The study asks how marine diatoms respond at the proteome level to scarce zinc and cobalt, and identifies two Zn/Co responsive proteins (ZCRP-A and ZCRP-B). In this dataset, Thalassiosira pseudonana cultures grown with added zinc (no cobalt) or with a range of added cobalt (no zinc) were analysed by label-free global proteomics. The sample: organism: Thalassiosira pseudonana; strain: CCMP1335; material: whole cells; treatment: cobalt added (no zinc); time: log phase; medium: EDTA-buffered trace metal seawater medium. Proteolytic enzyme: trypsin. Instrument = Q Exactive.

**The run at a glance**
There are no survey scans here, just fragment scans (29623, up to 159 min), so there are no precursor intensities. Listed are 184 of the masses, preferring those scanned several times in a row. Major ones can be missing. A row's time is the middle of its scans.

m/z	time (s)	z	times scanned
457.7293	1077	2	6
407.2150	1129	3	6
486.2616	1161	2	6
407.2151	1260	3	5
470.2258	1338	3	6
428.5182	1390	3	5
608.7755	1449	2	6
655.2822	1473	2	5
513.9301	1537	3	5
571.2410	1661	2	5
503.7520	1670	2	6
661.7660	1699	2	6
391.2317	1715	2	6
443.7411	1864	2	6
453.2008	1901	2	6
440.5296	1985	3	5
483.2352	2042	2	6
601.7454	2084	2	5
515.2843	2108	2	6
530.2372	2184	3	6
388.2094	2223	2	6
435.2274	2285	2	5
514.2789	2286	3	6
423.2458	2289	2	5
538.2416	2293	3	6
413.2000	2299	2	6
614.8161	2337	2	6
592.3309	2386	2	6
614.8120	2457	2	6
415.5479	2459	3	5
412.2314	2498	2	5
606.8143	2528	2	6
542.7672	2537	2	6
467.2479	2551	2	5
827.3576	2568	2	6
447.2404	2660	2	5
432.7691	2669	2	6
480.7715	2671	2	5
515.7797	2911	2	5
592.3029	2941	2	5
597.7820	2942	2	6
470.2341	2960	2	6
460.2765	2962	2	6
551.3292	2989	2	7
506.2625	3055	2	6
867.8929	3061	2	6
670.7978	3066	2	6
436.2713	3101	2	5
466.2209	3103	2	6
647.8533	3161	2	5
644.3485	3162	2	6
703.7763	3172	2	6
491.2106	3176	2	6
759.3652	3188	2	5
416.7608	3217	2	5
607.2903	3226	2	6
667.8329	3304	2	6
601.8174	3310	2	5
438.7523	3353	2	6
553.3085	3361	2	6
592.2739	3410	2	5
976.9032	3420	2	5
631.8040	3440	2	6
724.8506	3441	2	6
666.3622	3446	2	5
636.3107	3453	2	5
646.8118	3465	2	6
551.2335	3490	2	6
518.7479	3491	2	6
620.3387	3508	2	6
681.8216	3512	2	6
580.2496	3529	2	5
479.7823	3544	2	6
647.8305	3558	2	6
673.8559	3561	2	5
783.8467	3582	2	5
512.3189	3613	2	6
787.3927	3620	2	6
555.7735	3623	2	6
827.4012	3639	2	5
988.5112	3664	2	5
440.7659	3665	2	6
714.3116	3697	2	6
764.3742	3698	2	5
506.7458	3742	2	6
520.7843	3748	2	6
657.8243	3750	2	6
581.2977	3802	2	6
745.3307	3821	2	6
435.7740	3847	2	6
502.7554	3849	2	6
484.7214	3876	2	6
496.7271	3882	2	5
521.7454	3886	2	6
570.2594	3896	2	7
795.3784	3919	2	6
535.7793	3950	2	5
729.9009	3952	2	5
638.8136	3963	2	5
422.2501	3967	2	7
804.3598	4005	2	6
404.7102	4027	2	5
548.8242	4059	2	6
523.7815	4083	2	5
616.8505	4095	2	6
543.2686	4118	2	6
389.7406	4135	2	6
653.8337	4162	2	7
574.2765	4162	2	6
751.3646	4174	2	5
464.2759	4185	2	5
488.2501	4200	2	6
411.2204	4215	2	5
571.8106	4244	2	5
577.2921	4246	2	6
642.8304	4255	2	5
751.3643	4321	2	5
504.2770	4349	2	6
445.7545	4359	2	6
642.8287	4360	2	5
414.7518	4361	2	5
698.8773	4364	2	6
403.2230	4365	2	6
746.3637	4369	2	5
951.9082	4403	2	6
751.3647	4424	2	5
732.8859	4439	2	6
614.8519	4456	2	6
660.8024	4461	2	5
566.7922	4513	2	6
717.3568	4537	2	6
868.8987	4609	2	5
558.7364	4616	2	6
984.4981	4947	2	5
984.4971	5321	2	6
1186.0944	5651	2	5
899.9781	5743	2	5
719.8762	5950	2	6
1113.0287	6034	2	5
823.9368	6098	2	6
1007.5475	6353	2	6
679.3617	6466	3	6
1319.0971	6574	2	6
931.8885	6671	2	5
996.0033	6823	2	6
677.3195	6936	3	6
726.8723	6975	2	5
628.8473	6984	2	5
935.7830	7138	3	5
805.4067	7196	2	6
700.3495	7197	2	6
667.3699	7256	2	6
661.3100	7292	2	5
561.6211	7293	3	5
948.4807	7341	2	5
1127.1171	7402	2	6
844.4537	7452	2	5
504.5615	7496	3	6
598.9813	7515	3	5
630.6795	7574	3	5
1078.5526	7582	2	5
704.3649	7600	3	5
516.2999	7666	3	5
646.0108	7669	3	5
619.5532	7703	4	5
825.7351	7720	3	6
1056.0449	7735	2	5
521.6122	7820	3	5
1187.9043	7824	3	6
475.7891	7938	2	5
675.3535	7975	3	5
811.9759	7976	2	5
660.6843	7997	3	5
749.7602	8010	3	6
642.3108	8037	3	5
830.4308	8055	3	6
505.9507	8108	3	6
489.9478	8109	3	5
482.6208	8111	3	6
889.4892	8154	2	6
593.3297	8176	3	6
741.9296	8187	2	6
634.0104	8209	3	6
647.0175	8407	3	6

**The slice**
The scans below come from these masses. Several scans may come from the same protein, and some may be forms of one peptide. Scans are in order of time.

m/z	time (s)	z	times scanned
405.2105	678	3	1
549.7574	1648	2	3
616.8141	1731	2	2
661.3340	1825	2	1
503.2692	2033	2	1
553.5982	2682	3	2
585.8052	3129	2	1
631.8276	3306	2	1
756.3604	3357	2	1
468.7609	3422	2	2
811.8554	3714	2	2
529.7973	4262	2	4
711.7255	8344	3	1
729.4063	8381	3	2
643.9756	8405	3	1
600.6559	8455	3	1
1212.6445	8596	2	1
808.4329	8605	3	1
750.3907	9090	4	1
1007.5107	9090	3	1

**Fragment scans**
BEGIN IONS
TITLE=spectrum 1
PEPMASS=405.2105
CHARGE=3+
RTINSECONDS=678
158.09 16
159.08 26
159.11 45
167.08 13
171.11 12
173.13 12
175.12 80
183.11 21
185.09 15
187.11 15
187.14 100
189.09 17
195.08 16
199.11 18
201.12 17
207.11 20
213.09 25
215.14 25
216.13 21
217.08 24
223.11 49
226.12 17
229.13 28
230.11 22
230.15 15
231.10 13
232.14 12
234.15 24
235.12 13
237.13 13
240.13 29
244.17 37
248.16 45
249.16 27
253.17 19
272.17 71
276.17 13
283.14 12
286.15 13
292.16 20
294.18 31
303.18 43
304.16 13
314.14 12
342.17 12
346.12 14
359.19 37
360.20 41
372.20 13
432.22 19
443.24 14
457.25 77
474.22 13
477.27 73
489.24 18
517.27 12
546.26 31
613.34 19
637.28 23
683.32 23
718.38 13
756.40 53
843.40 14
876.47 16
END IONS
Ranking:
* TLVSQHNEAGR via the M+2 peak	high
Protein: Apyrase (THAPSDRAFT_31247, B8BRC9, Thalassiosira pseudonana)
Marked peaks: y1-NH3 at 158.09, y1 at 175.12, a2 at 187.14, b2 at 215.14, y2 at 232.14, y3-NH3 at 286.15, y3 at 303.18, y6++ at 342.17, y4 at 432.22, y5 at 546.26, y6 at 683.32

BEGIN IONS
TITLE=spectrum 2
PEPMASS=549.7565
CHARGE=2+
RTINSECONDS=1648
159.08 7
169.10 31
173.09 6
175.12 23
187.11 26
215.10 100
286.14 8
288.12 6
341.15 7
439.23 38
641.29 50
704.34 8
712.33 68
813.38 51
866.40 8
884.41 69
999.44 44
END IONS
Ranking:
* VDATASDTYR	high
Protein: Aconitate hydratase B (acnB, B8C3V9, Thalassiosira pseudonana)
Marked peaks: int. AS at 159.08, int. AT at 173.09, y1 at 175.12, a2 at 187.11, b2 at 215.10, b3 at 286.14, int. DAT at 288.12, y3 at 439.23, y5 at 641.29, y6 at 712.33, y7 at 813.38, y8-H2O at 866.40, y8 at 884.41, y9 at 999.44

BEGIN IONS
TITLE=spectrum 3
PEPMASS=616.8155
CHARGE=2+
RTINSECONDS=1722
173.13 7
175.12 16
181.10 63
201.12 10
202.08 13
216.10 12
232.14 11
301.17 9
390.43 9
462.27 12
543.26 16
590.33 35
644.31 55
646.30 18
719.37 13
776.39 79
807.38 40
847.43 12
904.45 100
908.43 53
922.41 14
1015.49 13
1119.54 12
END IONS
Ranking:
* LSQGAGEQSLSR	high
Protein: Glycosyl transferase 48 domain-containing protein (THAPSDRAFT_12695, B8CDT6, Thalassiosira pseudonana)
Marked peaks: a2 at 173.13, y1 at 175.12, b2 at 201.12, int. SQ at 216.10, y4 at 462.27, y5 at 590.33, y6 at 719.37, y7 at 776.39, y8 at 847.43, y9 at 904.45, y10-NH3 at 1015.49, y11 at 1119.54

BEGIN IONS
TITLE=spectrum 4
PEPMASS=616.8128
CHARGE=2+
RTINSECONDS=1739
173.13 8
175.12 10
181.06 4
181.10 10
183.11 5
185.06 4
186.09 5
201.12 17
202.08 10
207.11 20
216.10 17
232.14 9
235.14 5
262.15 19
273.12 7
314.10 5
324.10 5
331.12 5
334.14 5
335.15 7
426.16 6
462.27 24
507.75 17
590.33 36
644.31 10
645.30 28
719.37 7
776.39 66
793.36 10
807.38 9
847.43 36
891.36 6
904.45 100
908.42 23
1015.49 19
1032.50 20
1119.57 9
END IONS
The same precursor as scan 3 and at about the same time. Shared peaks include scan 3's b2, y1, y4, y5, y6, y7, y8 and y9.
Ranking:
* LSQGAGEQSLSR	high
Protein: Glycosyl transferase 48 domain-containing protein (THAPSDRAFT_12695, B8CDT6, Thalassiosira pseudonana)
Marked peaks: a2 at 173.13, y1 at 175.12, b2-H2O at 183.11, int. QG at 186.09, b2 at 201.12, int. SQ at 216.10, y2 at 262.15, int. SQG at 273.12, y4 at 462.27, y10-H2O++ at 507.75, y5 at 590.33, y6 at 719.37, y7 at 776.39, y8 at 847.43, y9 at 904.45, y10-NH3 at 1015.49, y10 at 1032.50

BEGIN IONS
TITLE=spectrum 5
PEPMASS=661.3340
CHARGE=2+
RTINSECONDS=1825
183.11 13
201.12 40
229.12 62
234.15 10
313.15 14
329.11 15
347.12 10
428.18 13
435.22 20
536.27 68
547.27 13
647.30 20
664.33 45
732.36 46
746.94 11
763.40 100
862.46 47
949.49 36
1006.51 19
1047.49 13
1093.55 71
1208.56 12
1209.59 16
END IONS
Ranking:
* IDSGSVVQTGSGSK	high
Protein: Uncharacterized protein (THAPSDRAFT_10647, B8CE49, Thalassiosira pseudonana)
Marked peaks: a2 at 201.12, b2 at 229.12, y2 at 234.15, y5 at 435.22, y6 at 536.27, y12++ at 547.27, y7-NH3 at 647.30, y7 at 664.33, y8 at 763.40, y9 at 862.46, y10 at 949.49, y11 at 1006.51, y12 at 1093.55, y13 at 1208.56

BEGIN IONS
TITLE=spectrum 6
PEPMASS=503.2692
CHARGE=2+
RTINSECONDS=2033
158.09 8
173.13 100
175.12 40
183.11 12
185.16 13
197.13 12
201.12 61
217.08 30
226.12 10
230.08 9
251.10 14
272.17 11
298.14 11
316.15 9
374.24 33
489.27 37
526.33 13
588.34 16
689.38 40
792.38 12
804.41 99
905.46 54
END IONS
Ranking:
* VTDTVDNIK via the M+1 peak	high
Protein: Uncharacterized protein (THAPSDRAFT_10647, B8CE49, Thalassiosira pseudonana)
Marked peaks: a2 at 173.13, b2-H2O at 183.11, b2 at 201.12, int. TD at 217.08, int. DN at 230.08, b3-H2O at 298.14, b3 at 316.15, y3 at 374.24, y4 at 489.27, y5 at 588.34, y6 at 689.38, y7 at 804.41, y8 at 905.46

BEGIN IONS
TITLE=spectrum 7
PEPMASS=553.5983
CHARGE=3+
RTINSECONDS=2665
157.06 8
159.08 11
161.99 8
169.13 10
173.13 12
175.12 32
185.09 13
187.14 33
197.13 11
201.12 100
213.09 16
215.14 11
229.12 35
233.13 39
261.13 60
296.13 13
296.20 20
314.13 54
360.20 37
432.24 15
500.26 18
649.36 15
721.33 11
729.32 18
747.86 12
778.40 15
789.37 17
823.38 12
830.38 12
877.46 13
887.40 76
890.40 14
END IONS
Ranking:
* M[Oxidation]LVPDTVGTGGDSHTR	fairly high
Protein: Aconitate hydratase B (acnB, B8C3V9, Thalassiosira pseudonana)
Marked peaks: y1 at 175.12, b2-CH4SO at 197.13, a2 at 233.13, b2 at 261.13, int. PDT-H2O at 296.13, b3-CH4SO at 296.20, int. PDT at 314.13, b3 at 360.20, y4 at 500.26, y7 at 729.32, y15-NH3++ at 747.86, y8 at 830.38, y9 at 887.40

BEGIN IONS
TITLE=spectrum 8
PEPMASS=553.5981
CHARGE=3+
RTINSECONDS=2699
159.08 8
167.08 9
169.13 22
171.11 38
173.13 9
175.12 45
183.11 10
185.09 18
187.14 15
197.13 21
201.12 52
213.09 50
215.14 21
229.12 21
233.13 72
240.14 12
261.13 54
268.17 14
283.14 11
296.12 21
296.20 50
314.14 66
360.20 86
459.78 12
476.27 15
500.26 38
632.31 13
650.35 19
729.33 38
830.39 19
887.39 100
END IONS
The same precursor as scan 7. Shared peaks include scan 7's b2, b3, y1, y4, y7, y8 and y9.
Ranking:
* M[Oxidation]LVPDTVGTGGDSHTR	fairly high
Protein: Aconitate hydratase B (acnB, B8C3V9, Thalassiosira pseudonana)
Marked peaks: int. GT at 159.08, int. TV-CO at 173.13, y1 at 175.12, int. TV-H2O at 183.11, int. PD-CO at 185.09, b2-CH4SO at 197.13, int. TV at 201.12, int. PD at 213.09, a2 at 233.13, b2 at 261.13, int. PDT-H2O at 296.12, b3-CH4SO at 296.20, int. PDT at 314.14, b3 at 360.20, y4 at 500.26, y7 at 729.33, y8 at 830.39, y9 at 887.39

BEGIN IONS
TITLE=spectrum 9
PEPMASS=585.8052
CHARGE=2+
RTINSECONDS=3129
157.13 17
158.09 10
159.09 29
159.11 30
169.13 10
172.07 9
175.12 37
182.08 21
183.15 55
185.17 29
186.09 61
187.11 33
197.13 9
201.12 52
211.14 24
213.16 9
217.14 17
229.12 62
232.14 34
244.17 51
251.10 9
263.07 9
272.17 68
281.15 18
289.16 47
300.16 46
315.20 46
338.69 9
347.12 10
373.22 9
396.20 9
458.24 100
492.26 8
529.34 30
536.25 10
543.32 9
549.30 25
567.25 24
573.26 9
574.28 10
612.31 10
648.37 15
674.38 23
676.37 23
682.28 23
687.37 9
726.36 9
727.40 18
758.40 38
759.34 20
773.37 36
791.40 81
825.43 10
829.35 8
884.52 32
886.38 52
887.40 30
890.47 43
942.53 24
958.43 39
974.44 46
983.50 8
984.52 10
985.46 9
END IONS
Ranking:
* NGDPITTSPIR	fairly high
Protein: Uncharacterized protein (THAPSDRAFT_10647, B8CE49, Thalassiosira pseudonana)
Marked peaks: y1-NH3 at 158.09, b2 at 172.07, y1 at 175.12, y6 at 674.38, y8 at 884.52

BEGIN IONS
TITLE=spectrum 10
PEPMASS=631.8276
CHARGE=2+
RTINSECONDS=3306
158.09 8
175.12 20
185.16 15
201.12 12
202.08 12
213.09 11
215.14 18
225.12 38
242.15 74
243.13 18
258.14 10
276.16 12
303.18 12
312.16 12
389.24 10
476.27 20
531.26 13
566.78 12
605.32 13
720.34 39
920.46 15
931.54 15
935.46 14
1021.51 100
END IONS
Ranking:
* LQTSLDESIEK	high
Protein: Uncharacterized protein (THAPSDRAFT_4700, B8C018, Thalassiosira pseudonana)
Marked peaks: int. SL at 201.12, int. IE-CO at 215.14, b2-NH3 at 225.12, b2 at 242.15, int. IE at 243.13, y2-H2O at 258.14, y2 at 276.16, y3 at 389.24, y4 at 476.27, y5 at 605.32, y6 at 720.34, y8 at 920.46, y9 at 1021.51

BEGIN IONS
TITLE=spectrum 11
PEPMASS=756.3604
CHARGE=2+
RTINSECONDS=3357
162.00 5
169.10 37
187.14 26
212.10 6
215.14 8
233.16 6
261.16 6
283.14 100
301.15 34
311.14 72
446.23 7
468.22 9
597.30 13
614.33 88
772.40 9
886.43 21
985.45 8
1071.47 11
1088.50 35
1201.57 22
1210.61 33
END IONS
Ranking:
* YFLSDNGTPANNAK	fairly high
Protein: Uncharacterized protein (THAPSDRAFT_10647, B8CE49, Thalassiosira pseudonana)
Marked peaks: int. PA at 169.10, int. FL-CO at 233.16, int. FL at 261.16, a2 at 283.14, b2 at 311.14, y4 at 446.23, int. PANNA at 468.22, y6-NH3 at 597.30, y6 at 614.33, y8 at 772.40, y9 at 886.43, y11-NH3 at 1071.47, y11 at 1088.50, y12 at 1201.57

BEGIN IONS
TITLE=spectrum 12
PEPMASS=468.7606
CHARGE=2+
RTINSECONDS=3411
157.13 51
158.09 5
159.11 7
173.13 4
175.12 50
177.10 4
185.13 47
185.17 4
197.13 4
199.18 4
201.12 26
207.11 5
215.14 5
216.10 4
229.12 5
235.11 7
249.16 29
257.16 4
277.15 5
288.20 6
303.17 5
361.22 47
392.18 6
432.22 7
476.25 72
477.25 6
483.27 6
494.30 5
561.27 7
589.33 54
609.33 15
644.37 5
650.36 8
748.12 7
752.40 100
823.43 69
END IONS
Ranking:
* IAYIDSVR	high
Protein: Glycosyl transferase 48 domain-containing protein (THAPSDRAFT_12695, B8CDT6, Thalassiosira pseudonana)
Marked peaks: a2 at 157.13, y1-NH3 at 158.09, y1 at 175.12, b2 at 185.13, int. ID-CO at 201.12, int. AY-CO at 207.11, int. ID at 229.12, int. AY at 235.11, int. YI-CO at 249.16, y2-NH3 at 257.16, int. YI at 277.15, y3 at 361.22, int. YID at 392.18, y4 at 476.25, y5 at 589.33, y6 at 752.40, y7 at 823.43

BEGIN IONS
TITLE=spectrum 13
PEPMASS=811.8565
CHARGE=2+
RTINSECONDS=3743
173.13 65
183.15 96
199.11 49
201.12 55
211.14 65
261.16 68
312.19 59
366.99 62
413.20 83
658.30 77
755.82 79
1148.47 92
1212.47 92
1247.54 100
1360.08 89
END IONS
Ranking:
* LPTVDEYM[Oxidation]SYM[Oxidation]NK	fairly high
Protein: Aconitate hydratase B (acnB, B8C3V9, Thalassiosira pseudonana)
Marked peaks: int. TV-CO at 173.13, a2 at 183.15, int. PT at 199.11, int. TV at 201.12, b2 at 211.14, y2 at 261.16, b3 at 312.19, int. PTVD at 413.20, y5 at 658.30, y9-CH4SO at 1148.47, y9 at 1212.47

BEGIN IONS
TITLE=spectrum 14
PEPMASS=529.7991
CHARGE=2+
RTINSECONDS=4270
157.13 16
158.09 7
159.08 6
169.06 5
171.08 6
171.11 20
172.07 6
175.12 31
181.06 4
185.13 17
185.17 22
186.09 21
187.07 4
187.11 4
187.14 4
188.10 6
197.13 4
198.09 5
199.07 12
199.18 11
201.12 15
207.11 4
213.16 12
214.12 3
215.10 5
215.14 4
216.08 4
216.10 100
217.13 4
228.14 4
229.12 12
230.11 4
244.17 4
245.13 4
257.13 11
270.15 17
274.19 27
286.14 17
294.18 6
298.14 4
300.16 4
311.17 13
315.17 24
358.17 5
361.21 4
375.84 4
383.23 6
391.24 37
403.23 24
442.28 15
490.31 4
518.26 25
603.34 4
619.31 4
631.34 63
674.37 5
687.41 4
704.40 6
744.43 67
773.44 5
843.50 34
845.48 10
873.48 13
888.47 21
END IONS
Ranking:
* TNVLLDEVR	fairly high
Protein: Aconitate hydratase B (acnB, B8C3V9, Thalassiosira pseudonana)
Marked peaks: y1-NH3 at 158.09, y1 at 175.12, int. VL-CO at 185.17, a2 at 188.10, b2-H2O at 198.09, b2-NH3 at 199.07, int. LD-CO at 201.12, int. VL at 213.16, int. NV at 214.12, b2 at 216.10, int. LD at 229.12, y2 at 274.19, b3-NH3 at 298.14, b3 at 315.17, y3 at 403.23, y4 at 518.26, y5 at 631.34, y6 at 744.43, y7 at 843.50

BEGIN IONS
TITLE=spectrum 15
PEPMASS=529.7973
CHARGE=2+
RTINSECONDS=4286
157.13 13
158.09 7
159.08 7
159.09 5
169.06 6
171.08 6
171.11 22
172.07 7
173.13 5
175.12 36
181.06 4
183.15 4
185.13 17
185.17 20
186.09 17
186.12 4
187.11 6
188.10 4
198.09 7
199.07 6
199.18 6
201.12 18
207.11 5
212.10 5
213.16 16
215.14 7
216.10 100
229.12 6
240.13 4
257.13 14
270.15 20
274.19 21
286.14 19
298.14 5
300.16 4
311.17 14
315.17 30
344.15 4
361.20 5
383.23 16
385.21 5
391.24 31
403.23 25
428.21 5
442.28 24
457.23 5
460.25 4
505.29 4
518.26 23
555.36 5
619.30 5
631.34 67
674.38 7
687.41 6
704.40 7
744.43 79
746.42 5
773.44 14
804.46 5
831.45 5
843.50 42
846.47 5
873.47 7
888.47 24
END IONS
The same precursor as scan 14 and at about the same time. Shared peaks include scan 14's b3, y1, y2, y3, y4, y5, y6 and y7.
Ranking:
* TNVLLDEVR	high
Protein: Aconitate hydratase B (acnB, B8C3V9, Thalassiosira pseudonana)
Marked peaks: y1-NH3 at 158.09, y1 at 175.12, int. VL-CO at 185.17, a2 at 188.10, b2-H2O at 198.09, b2-NH3 at 199.07, int. LD-CO at 201.12, int. VL at 213.16, b2 at 216.10, int. LD at 229.12, y2 at 274.19, b3-NH3 at 298.14, b3 at 315.17, int. DEV at 344.15, y3 at 403.23, int. LDEV at 457.23, y4 at 518.26, y5 at 631.34, y6 at 744.43, y7 at 843.50

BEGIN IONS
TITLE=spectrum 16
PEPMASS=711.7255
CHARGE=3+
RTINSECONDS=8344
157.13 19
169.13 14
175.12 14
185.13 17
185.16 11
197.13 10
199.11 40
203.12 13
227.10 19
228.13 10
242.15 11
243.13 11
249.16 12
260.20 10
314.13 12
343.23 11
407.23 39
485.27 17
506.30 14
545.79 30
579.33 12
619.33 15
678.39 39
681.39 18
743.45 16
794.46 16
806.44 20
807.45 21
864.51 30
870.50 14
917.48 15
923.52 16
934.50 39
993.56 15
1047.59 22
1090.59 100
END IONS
Ranking:
* LNKEPVIEYLQSNVVM[Oxidation]LK	high
Protein: Aconitate hydratase B (acnB, B8C3V9, Thalassiosira pseudonana)
Marked peaks: b2 at 228.13, y2 at 260.20, y3-CH4SO at 343.23, y3 at 407.23, b4 at 485.27, y4 at 506.30, b6 at 681.39, y7 at 806.44, y8-CH4SO at 870.50, y8-NH3 at 917.48, b8 at 923.52, y8 at 934.50, y9 at 1047.59

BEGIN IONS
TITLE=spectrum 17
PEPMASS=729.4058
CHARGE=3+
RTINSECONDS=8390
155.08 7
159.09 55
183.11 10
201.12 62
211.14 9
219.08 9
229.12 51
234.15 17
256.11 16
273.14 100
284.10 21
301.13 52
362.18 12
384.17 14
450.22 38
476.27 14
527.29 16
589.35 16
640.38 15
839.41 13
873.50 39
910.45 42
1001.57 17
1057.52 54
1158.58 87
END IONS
Ranking:
* DLVQAIPYTAIQNGLLTVEK	fairly high
Protein: Aconitate hydratase B (acnB, B8C3V9, Thalassiosira pseudonana)
Marked peaks: a2 at 201.12, b2 at 229.12, y4 at 476.27, b5 at 527.29, y5 at 589.35, b6 at 640.38, y8 at 873.50, y9 at 1001.57

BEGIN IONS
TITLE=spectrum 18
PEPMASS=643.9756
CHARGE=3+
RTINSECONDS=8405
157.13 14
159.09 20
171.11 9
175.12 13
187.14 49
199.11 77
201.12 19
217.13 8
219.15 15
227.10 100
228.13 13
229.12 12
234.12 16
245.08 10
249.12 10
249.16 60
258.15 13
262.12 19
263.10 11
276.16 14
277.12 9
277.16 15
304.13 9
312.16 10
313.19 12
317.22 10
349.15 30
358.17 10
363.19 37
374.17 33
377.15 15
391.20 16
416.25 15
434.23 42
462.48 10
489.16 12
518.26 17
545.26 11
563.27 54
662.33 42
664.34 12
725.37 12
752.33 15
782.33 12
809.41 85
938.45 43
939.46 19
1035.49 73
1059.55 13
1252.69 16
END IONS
Ranking:
* YLNFDELPEFVEASEK	high
Protein: Aconitate hydratase B (acnB, B8C3V9, Thalassiosira pseudonana)
Marked peaks: int. PE-CO at 199.11, int. VE-CO at 201.12, int. PE at 227.10, int. LN at 228.13, int. VE at 229.12, int. NF-CO at 234.12, int. DE at 245.08, int. EF-CO at 249.12, a2 at 249.16, y2-H2O at 258.15, int. NF at 262.12, int. FD at 263.10, y2 at 276.16, int. EF at 277.12, b2 at 277.16, y3 at 363.19, b3-NH3 at 374.17, int. NFD at 377.15, b3 at 391.20, y4 at 434.23, y9++ at 518.26, y5-H2O at 545.26, y5 at 563.27, y6 at 662.33, b6 at 782.33, y7 at 809.41, y8 at 938.45, y9 at 1035.49

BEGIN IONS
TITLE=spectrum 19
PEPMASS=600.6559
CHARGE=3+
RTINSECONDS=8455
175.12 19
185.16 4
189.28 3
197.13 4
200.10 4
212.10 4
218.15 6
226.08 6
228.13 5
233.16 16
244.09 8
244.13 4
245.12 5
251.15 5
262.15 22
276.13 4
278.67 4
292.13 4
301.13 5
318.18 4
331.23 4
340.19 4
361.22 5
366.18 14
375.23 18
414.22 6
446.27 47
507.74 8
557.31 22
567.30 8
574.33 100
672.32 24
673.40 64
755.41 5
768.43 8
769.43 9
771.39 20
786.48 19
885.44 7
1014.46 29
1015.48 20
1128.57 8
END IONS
Ranking:
* KDELGEVNELVQAISR	high
Protein: Uncharacterized protein (THAPSDRAFT_4700, B8C018, Thalassiosira pseudonana)
Marked peaks: y1 at 175.12, int. QA at 200.10, int. NE-H2O at 226.08, int. VQ at 228.13, int. NE at 244.09, b2 at 244.13, y2-NH3 at 245.12, y2 at 262.15, y5-H2O++ at 278.67, y3 at 375.23, y4 at 446.27, b9++ at 507.74, y5-NH3 at 557.31, y5 at 574.33, b6 at 672.32, y6 at 673.40, b7 at 771.39, y7 at 786.48, b8 at 885.44, b9 at 1014.46

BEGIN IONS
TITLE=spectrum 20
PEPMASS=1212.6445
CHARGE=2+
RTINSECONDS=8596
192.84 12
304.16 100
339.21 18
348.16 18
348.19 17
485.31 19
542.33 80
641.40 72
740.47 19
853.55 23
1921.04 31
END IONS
Ranking:
* GVFISPYSTEFDNILVVGPIAGK via the M+1 peak	medium
* GVFISPYSTEFDN[Deamidated]ILVVGPIAGK	very low
A deamidated peptide is hard to tell from a heavier isotope of the unmodified one.
Protein: Cytochrome f (petA, A0T0R9, Thalassiosira pseudonana)
Marked peaks (first sequence): b3 at 304.16, int. GPIA at 339.21, int. SPY at 348.16, int. FIS at 348.19, y5 at 485.31, y6 at 542.33, y7 at 641.40, y8 at 740.47, y9 at 853.55

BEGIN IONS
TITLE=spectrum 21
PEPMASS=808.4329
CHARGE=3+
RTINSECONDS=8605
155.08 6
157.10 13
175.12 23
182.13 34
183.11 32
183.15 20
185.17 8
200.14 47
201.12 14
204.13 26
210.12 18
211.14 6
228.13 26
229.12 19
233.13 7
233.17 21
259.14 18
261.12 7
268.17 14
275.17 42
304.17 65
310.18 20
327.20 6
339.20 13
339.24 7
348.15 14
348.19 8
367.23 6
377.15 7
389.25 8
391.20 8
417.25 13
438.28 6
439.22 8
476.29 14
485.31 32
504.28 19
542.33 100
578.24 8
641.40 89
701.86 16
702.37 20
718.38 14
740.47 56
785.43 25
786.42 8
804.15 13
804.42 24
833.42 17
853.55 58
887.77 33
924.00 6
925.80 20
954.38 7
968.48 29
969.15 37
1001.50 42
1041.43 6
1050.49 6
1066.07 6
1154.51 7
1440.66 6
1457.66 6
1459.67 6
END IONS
Ranking:
* GVFISPYSTEFDNILVVGPIAGK	high
Protein: Cytochrome f (petA, A0T0R9, Thalassiosira pseudonana)
Marked peaks: int. GP at 155.08, b2 at 157.10, int. IS-H2O at 183.11, int. PI-CO at 183.15, int. NI-CO at 200.14, int. IS at 201.12, y2 at 204.13, int. PI at 211.14, int. NI at 228.13, int. PY-CO at 233.13, int. PY at 261.12, int. GPI at 268.17, y3 at 275.17, b3 at 304.17, int. GPIA at 339.20, int. SPY at 348.15, int. FIS at 348.19, int. VGPI at 367.23, int. FDN at 377.15, a4 at 389.25, b4 at 417.25, a5 at 476.29, y5 at 485.31, b5 at 504.28, y6 at 542.33, y7 at 641.40, y8 at 740.47, b8-H2O at 833.42, y9 at 853.55, b13 at 1457.66

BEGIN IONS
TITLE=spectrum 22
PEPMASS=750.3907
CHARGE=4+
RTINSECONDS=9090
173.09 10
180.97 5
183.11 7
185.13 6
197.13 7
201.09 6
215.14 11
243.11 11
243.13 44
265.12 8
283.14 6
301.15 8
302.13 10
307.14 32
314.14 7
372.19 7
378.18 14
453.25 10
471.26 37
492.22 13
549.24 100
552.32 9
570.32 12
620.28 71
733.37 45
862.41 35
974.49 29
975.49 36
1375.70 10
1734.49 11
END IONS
Ranking:
* VGATAAVYTSAILEYLTAEVLELAGNAC[Carbamidomethyl]K	fairly high
Protein: Histone H2A (THAPSDRAFT_268117, B8BS24, Thalassiosira pseudonana)
Marked peaks: int. AT at 173.09, int. AI at 185.13, int. LT-H2O at 197.13, int. AE at 201.09, int. LT at 215.14, int. AGN at 243.11, int. LE at 243.13, int. YT at 265.12, int. GATA at 301.15, y6-NH3++ at 302.13, y2 at 307.14, int. AGNA at 314.14, y3 at 378.18, b6-H2O at 453.25, b6 at 471.26, y4 at 492.22, y5 at 549.24, b7-H2O at 552.32, b7 at 570.32, y6 at 620.28, y7 at 733.37, y8 at 862.41, b11-H2O at 974.49, y9 at 975.49, y13 at 1375.70

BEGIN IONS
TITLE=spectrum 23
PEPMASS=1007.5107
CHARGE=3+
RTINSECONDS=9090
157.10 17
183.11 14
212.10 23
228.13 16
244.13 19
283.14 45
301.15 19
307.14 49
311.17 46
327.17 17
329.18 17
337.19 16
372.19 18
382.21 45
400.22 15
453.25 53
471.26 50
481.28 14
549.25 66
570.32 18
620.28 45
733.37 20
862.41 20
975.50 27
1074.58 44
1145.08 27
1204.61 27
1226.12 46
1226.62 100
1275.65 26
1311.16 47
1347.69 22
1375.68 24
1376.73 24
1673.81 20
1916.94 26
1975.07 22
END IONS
Compared with scan 22, this peptide measures about 21.98 Da heavier. Shared peaks include that scan's b6, b7, y2, y5, y6, y7, y8 and y9.
Ranking:
* VGATAAVYTSAILEYLTAEVLELAGNAC[Carbamidomethyl]K and a sodium ion in place of a proton (+21.982 Da), position not fixed by the fragments	fairly high
Protein: Histone H2A (THAPSDRAFT_268117, B8BS24, Thalassiosira pseudonana)
Marked peaks: b2 at 157.10, b3 at 228.13, int. ATA at 244.13, int. GATA at 301.15, y2 at 307.14, b4-H2O at 311.17, b4 at 329.18, b5-H2O at 382.21, b5 at 400.22, b6-H2O at 453.25, b6 at 471.26, y5 at 549.25, b7 at 570.32, y6 at 620.28, y7 at 733.37, y8 at 862.41, y9 at 975.50, y10 at 1074.58, y22++ at 1226.12, y22++ isotope at 1226.62, y23++ at 1275.65, y24++ at 1311.16, b14 at 1347.69, y15 at 1673.81

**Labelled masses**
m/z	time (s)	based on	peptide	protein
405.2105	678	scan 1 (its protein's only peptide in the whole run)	TLVSQHNEAGR via the M+2 peak	Apyrase (B8BRC9) (rests on one peptide)
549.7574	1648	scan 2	VDATASDTYR	acnB
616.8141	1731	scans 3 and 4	LSQGAGEQSLSR	Glycosyl transferase 48 domain-containing protein (B8CDT6)
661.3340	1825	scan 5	IDSGSVVQTGSGSK	Uncharacterized protein (B8CE49)
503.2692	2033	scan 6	VTDTVDNIK via the M+1 peak	Uncharacterized protein (B8CE49)
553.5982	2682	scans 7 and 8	M[Oxidation]LVPDTVGTGGDSHTR	acnB
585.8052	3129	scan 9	NGDPITTSPIR	Uncharacterized protein (B8CE49)
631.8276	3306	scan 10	LQTSLDESIEK	Uncharacterized protein (B8C018)
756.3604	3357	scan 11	YFLSDNGTPANNAK	Uncharacterized protein (B8CE49)
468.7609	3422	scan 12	IAYIDSVR	Glycosyl transferase 48 domain-containing protein (B8CDT6)
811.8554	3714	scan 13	LPTVDEYM[Oxidation]SYM[Oxidation]NK	acnB
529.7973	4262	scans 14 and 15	TNVLLDEVR	acnB
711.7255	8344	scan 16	LNKEPVIEYLQSNVVM[Oxidation]LK	acnB
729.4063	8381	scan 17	DLVQAIPYTAIQNGLLTVEK	acnB
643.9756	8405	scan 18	YLNFDELPEFVEASEK	acnB
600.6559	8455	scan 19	KDELGEVNELVQAISR	Uncharacterized protein (B8C018)
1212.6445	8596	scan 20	GVFISPYSTEFDNILVVGPIAGK via the M+1 peak (uncertain)	petA
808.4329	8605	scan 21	GVFISPYSTEFDNILVVGPIAGK	petA
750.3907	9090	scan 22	VGATAAVYTSAILEYLTAEVLELAGNAC[Carbamidomethyl]K	Histone H2A (B8BS24)
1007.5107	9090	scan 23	VGATAAVYTSAILEYLTAEVLELAGNAC[Carbamidomethyl]K with a sodium ion in place of a proton (+21.982 Da); the site is not settled	Histone H2A (B8BS24)

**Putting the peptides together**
- Scans 2, 7, 8, 13, 14, 15, 16, 17 and 18: 7 peptides of Aconitate hydratase B (acnB, B8C3V9, Thalassiosira pseudonana). These scans cover residues 328-336, 484-499, 546-565, 609-626 and 819-857 of its 874 residues.
- Scans 3, 4 and 12: 2 peptides of Glycosyl transferase 48 domain-containing protein (THAPSDRAFT_12695, B8CDT6, Thalassiosira pseudonana). These scans cover residues 180-187 and 391-402 of its 698 residues.
- Scans 5, 6, 9 and 11: 4 peptides of Uncharacterized protein (THAPSDRAFT_10647, B8CE49, Thalassiosira pseudonana). These scans cover residues 351-359, 1341-1351, 1368-1381 and 1559-1572 of its 1576 residues.
- Scans 10 and 19: 2 peptides of Uncharacterized protein (THAPSDRAFT_4700, B8C018, Thalassiosira pseudonana). These scans cover residues 198-213 and 235-245 of its 330 residues.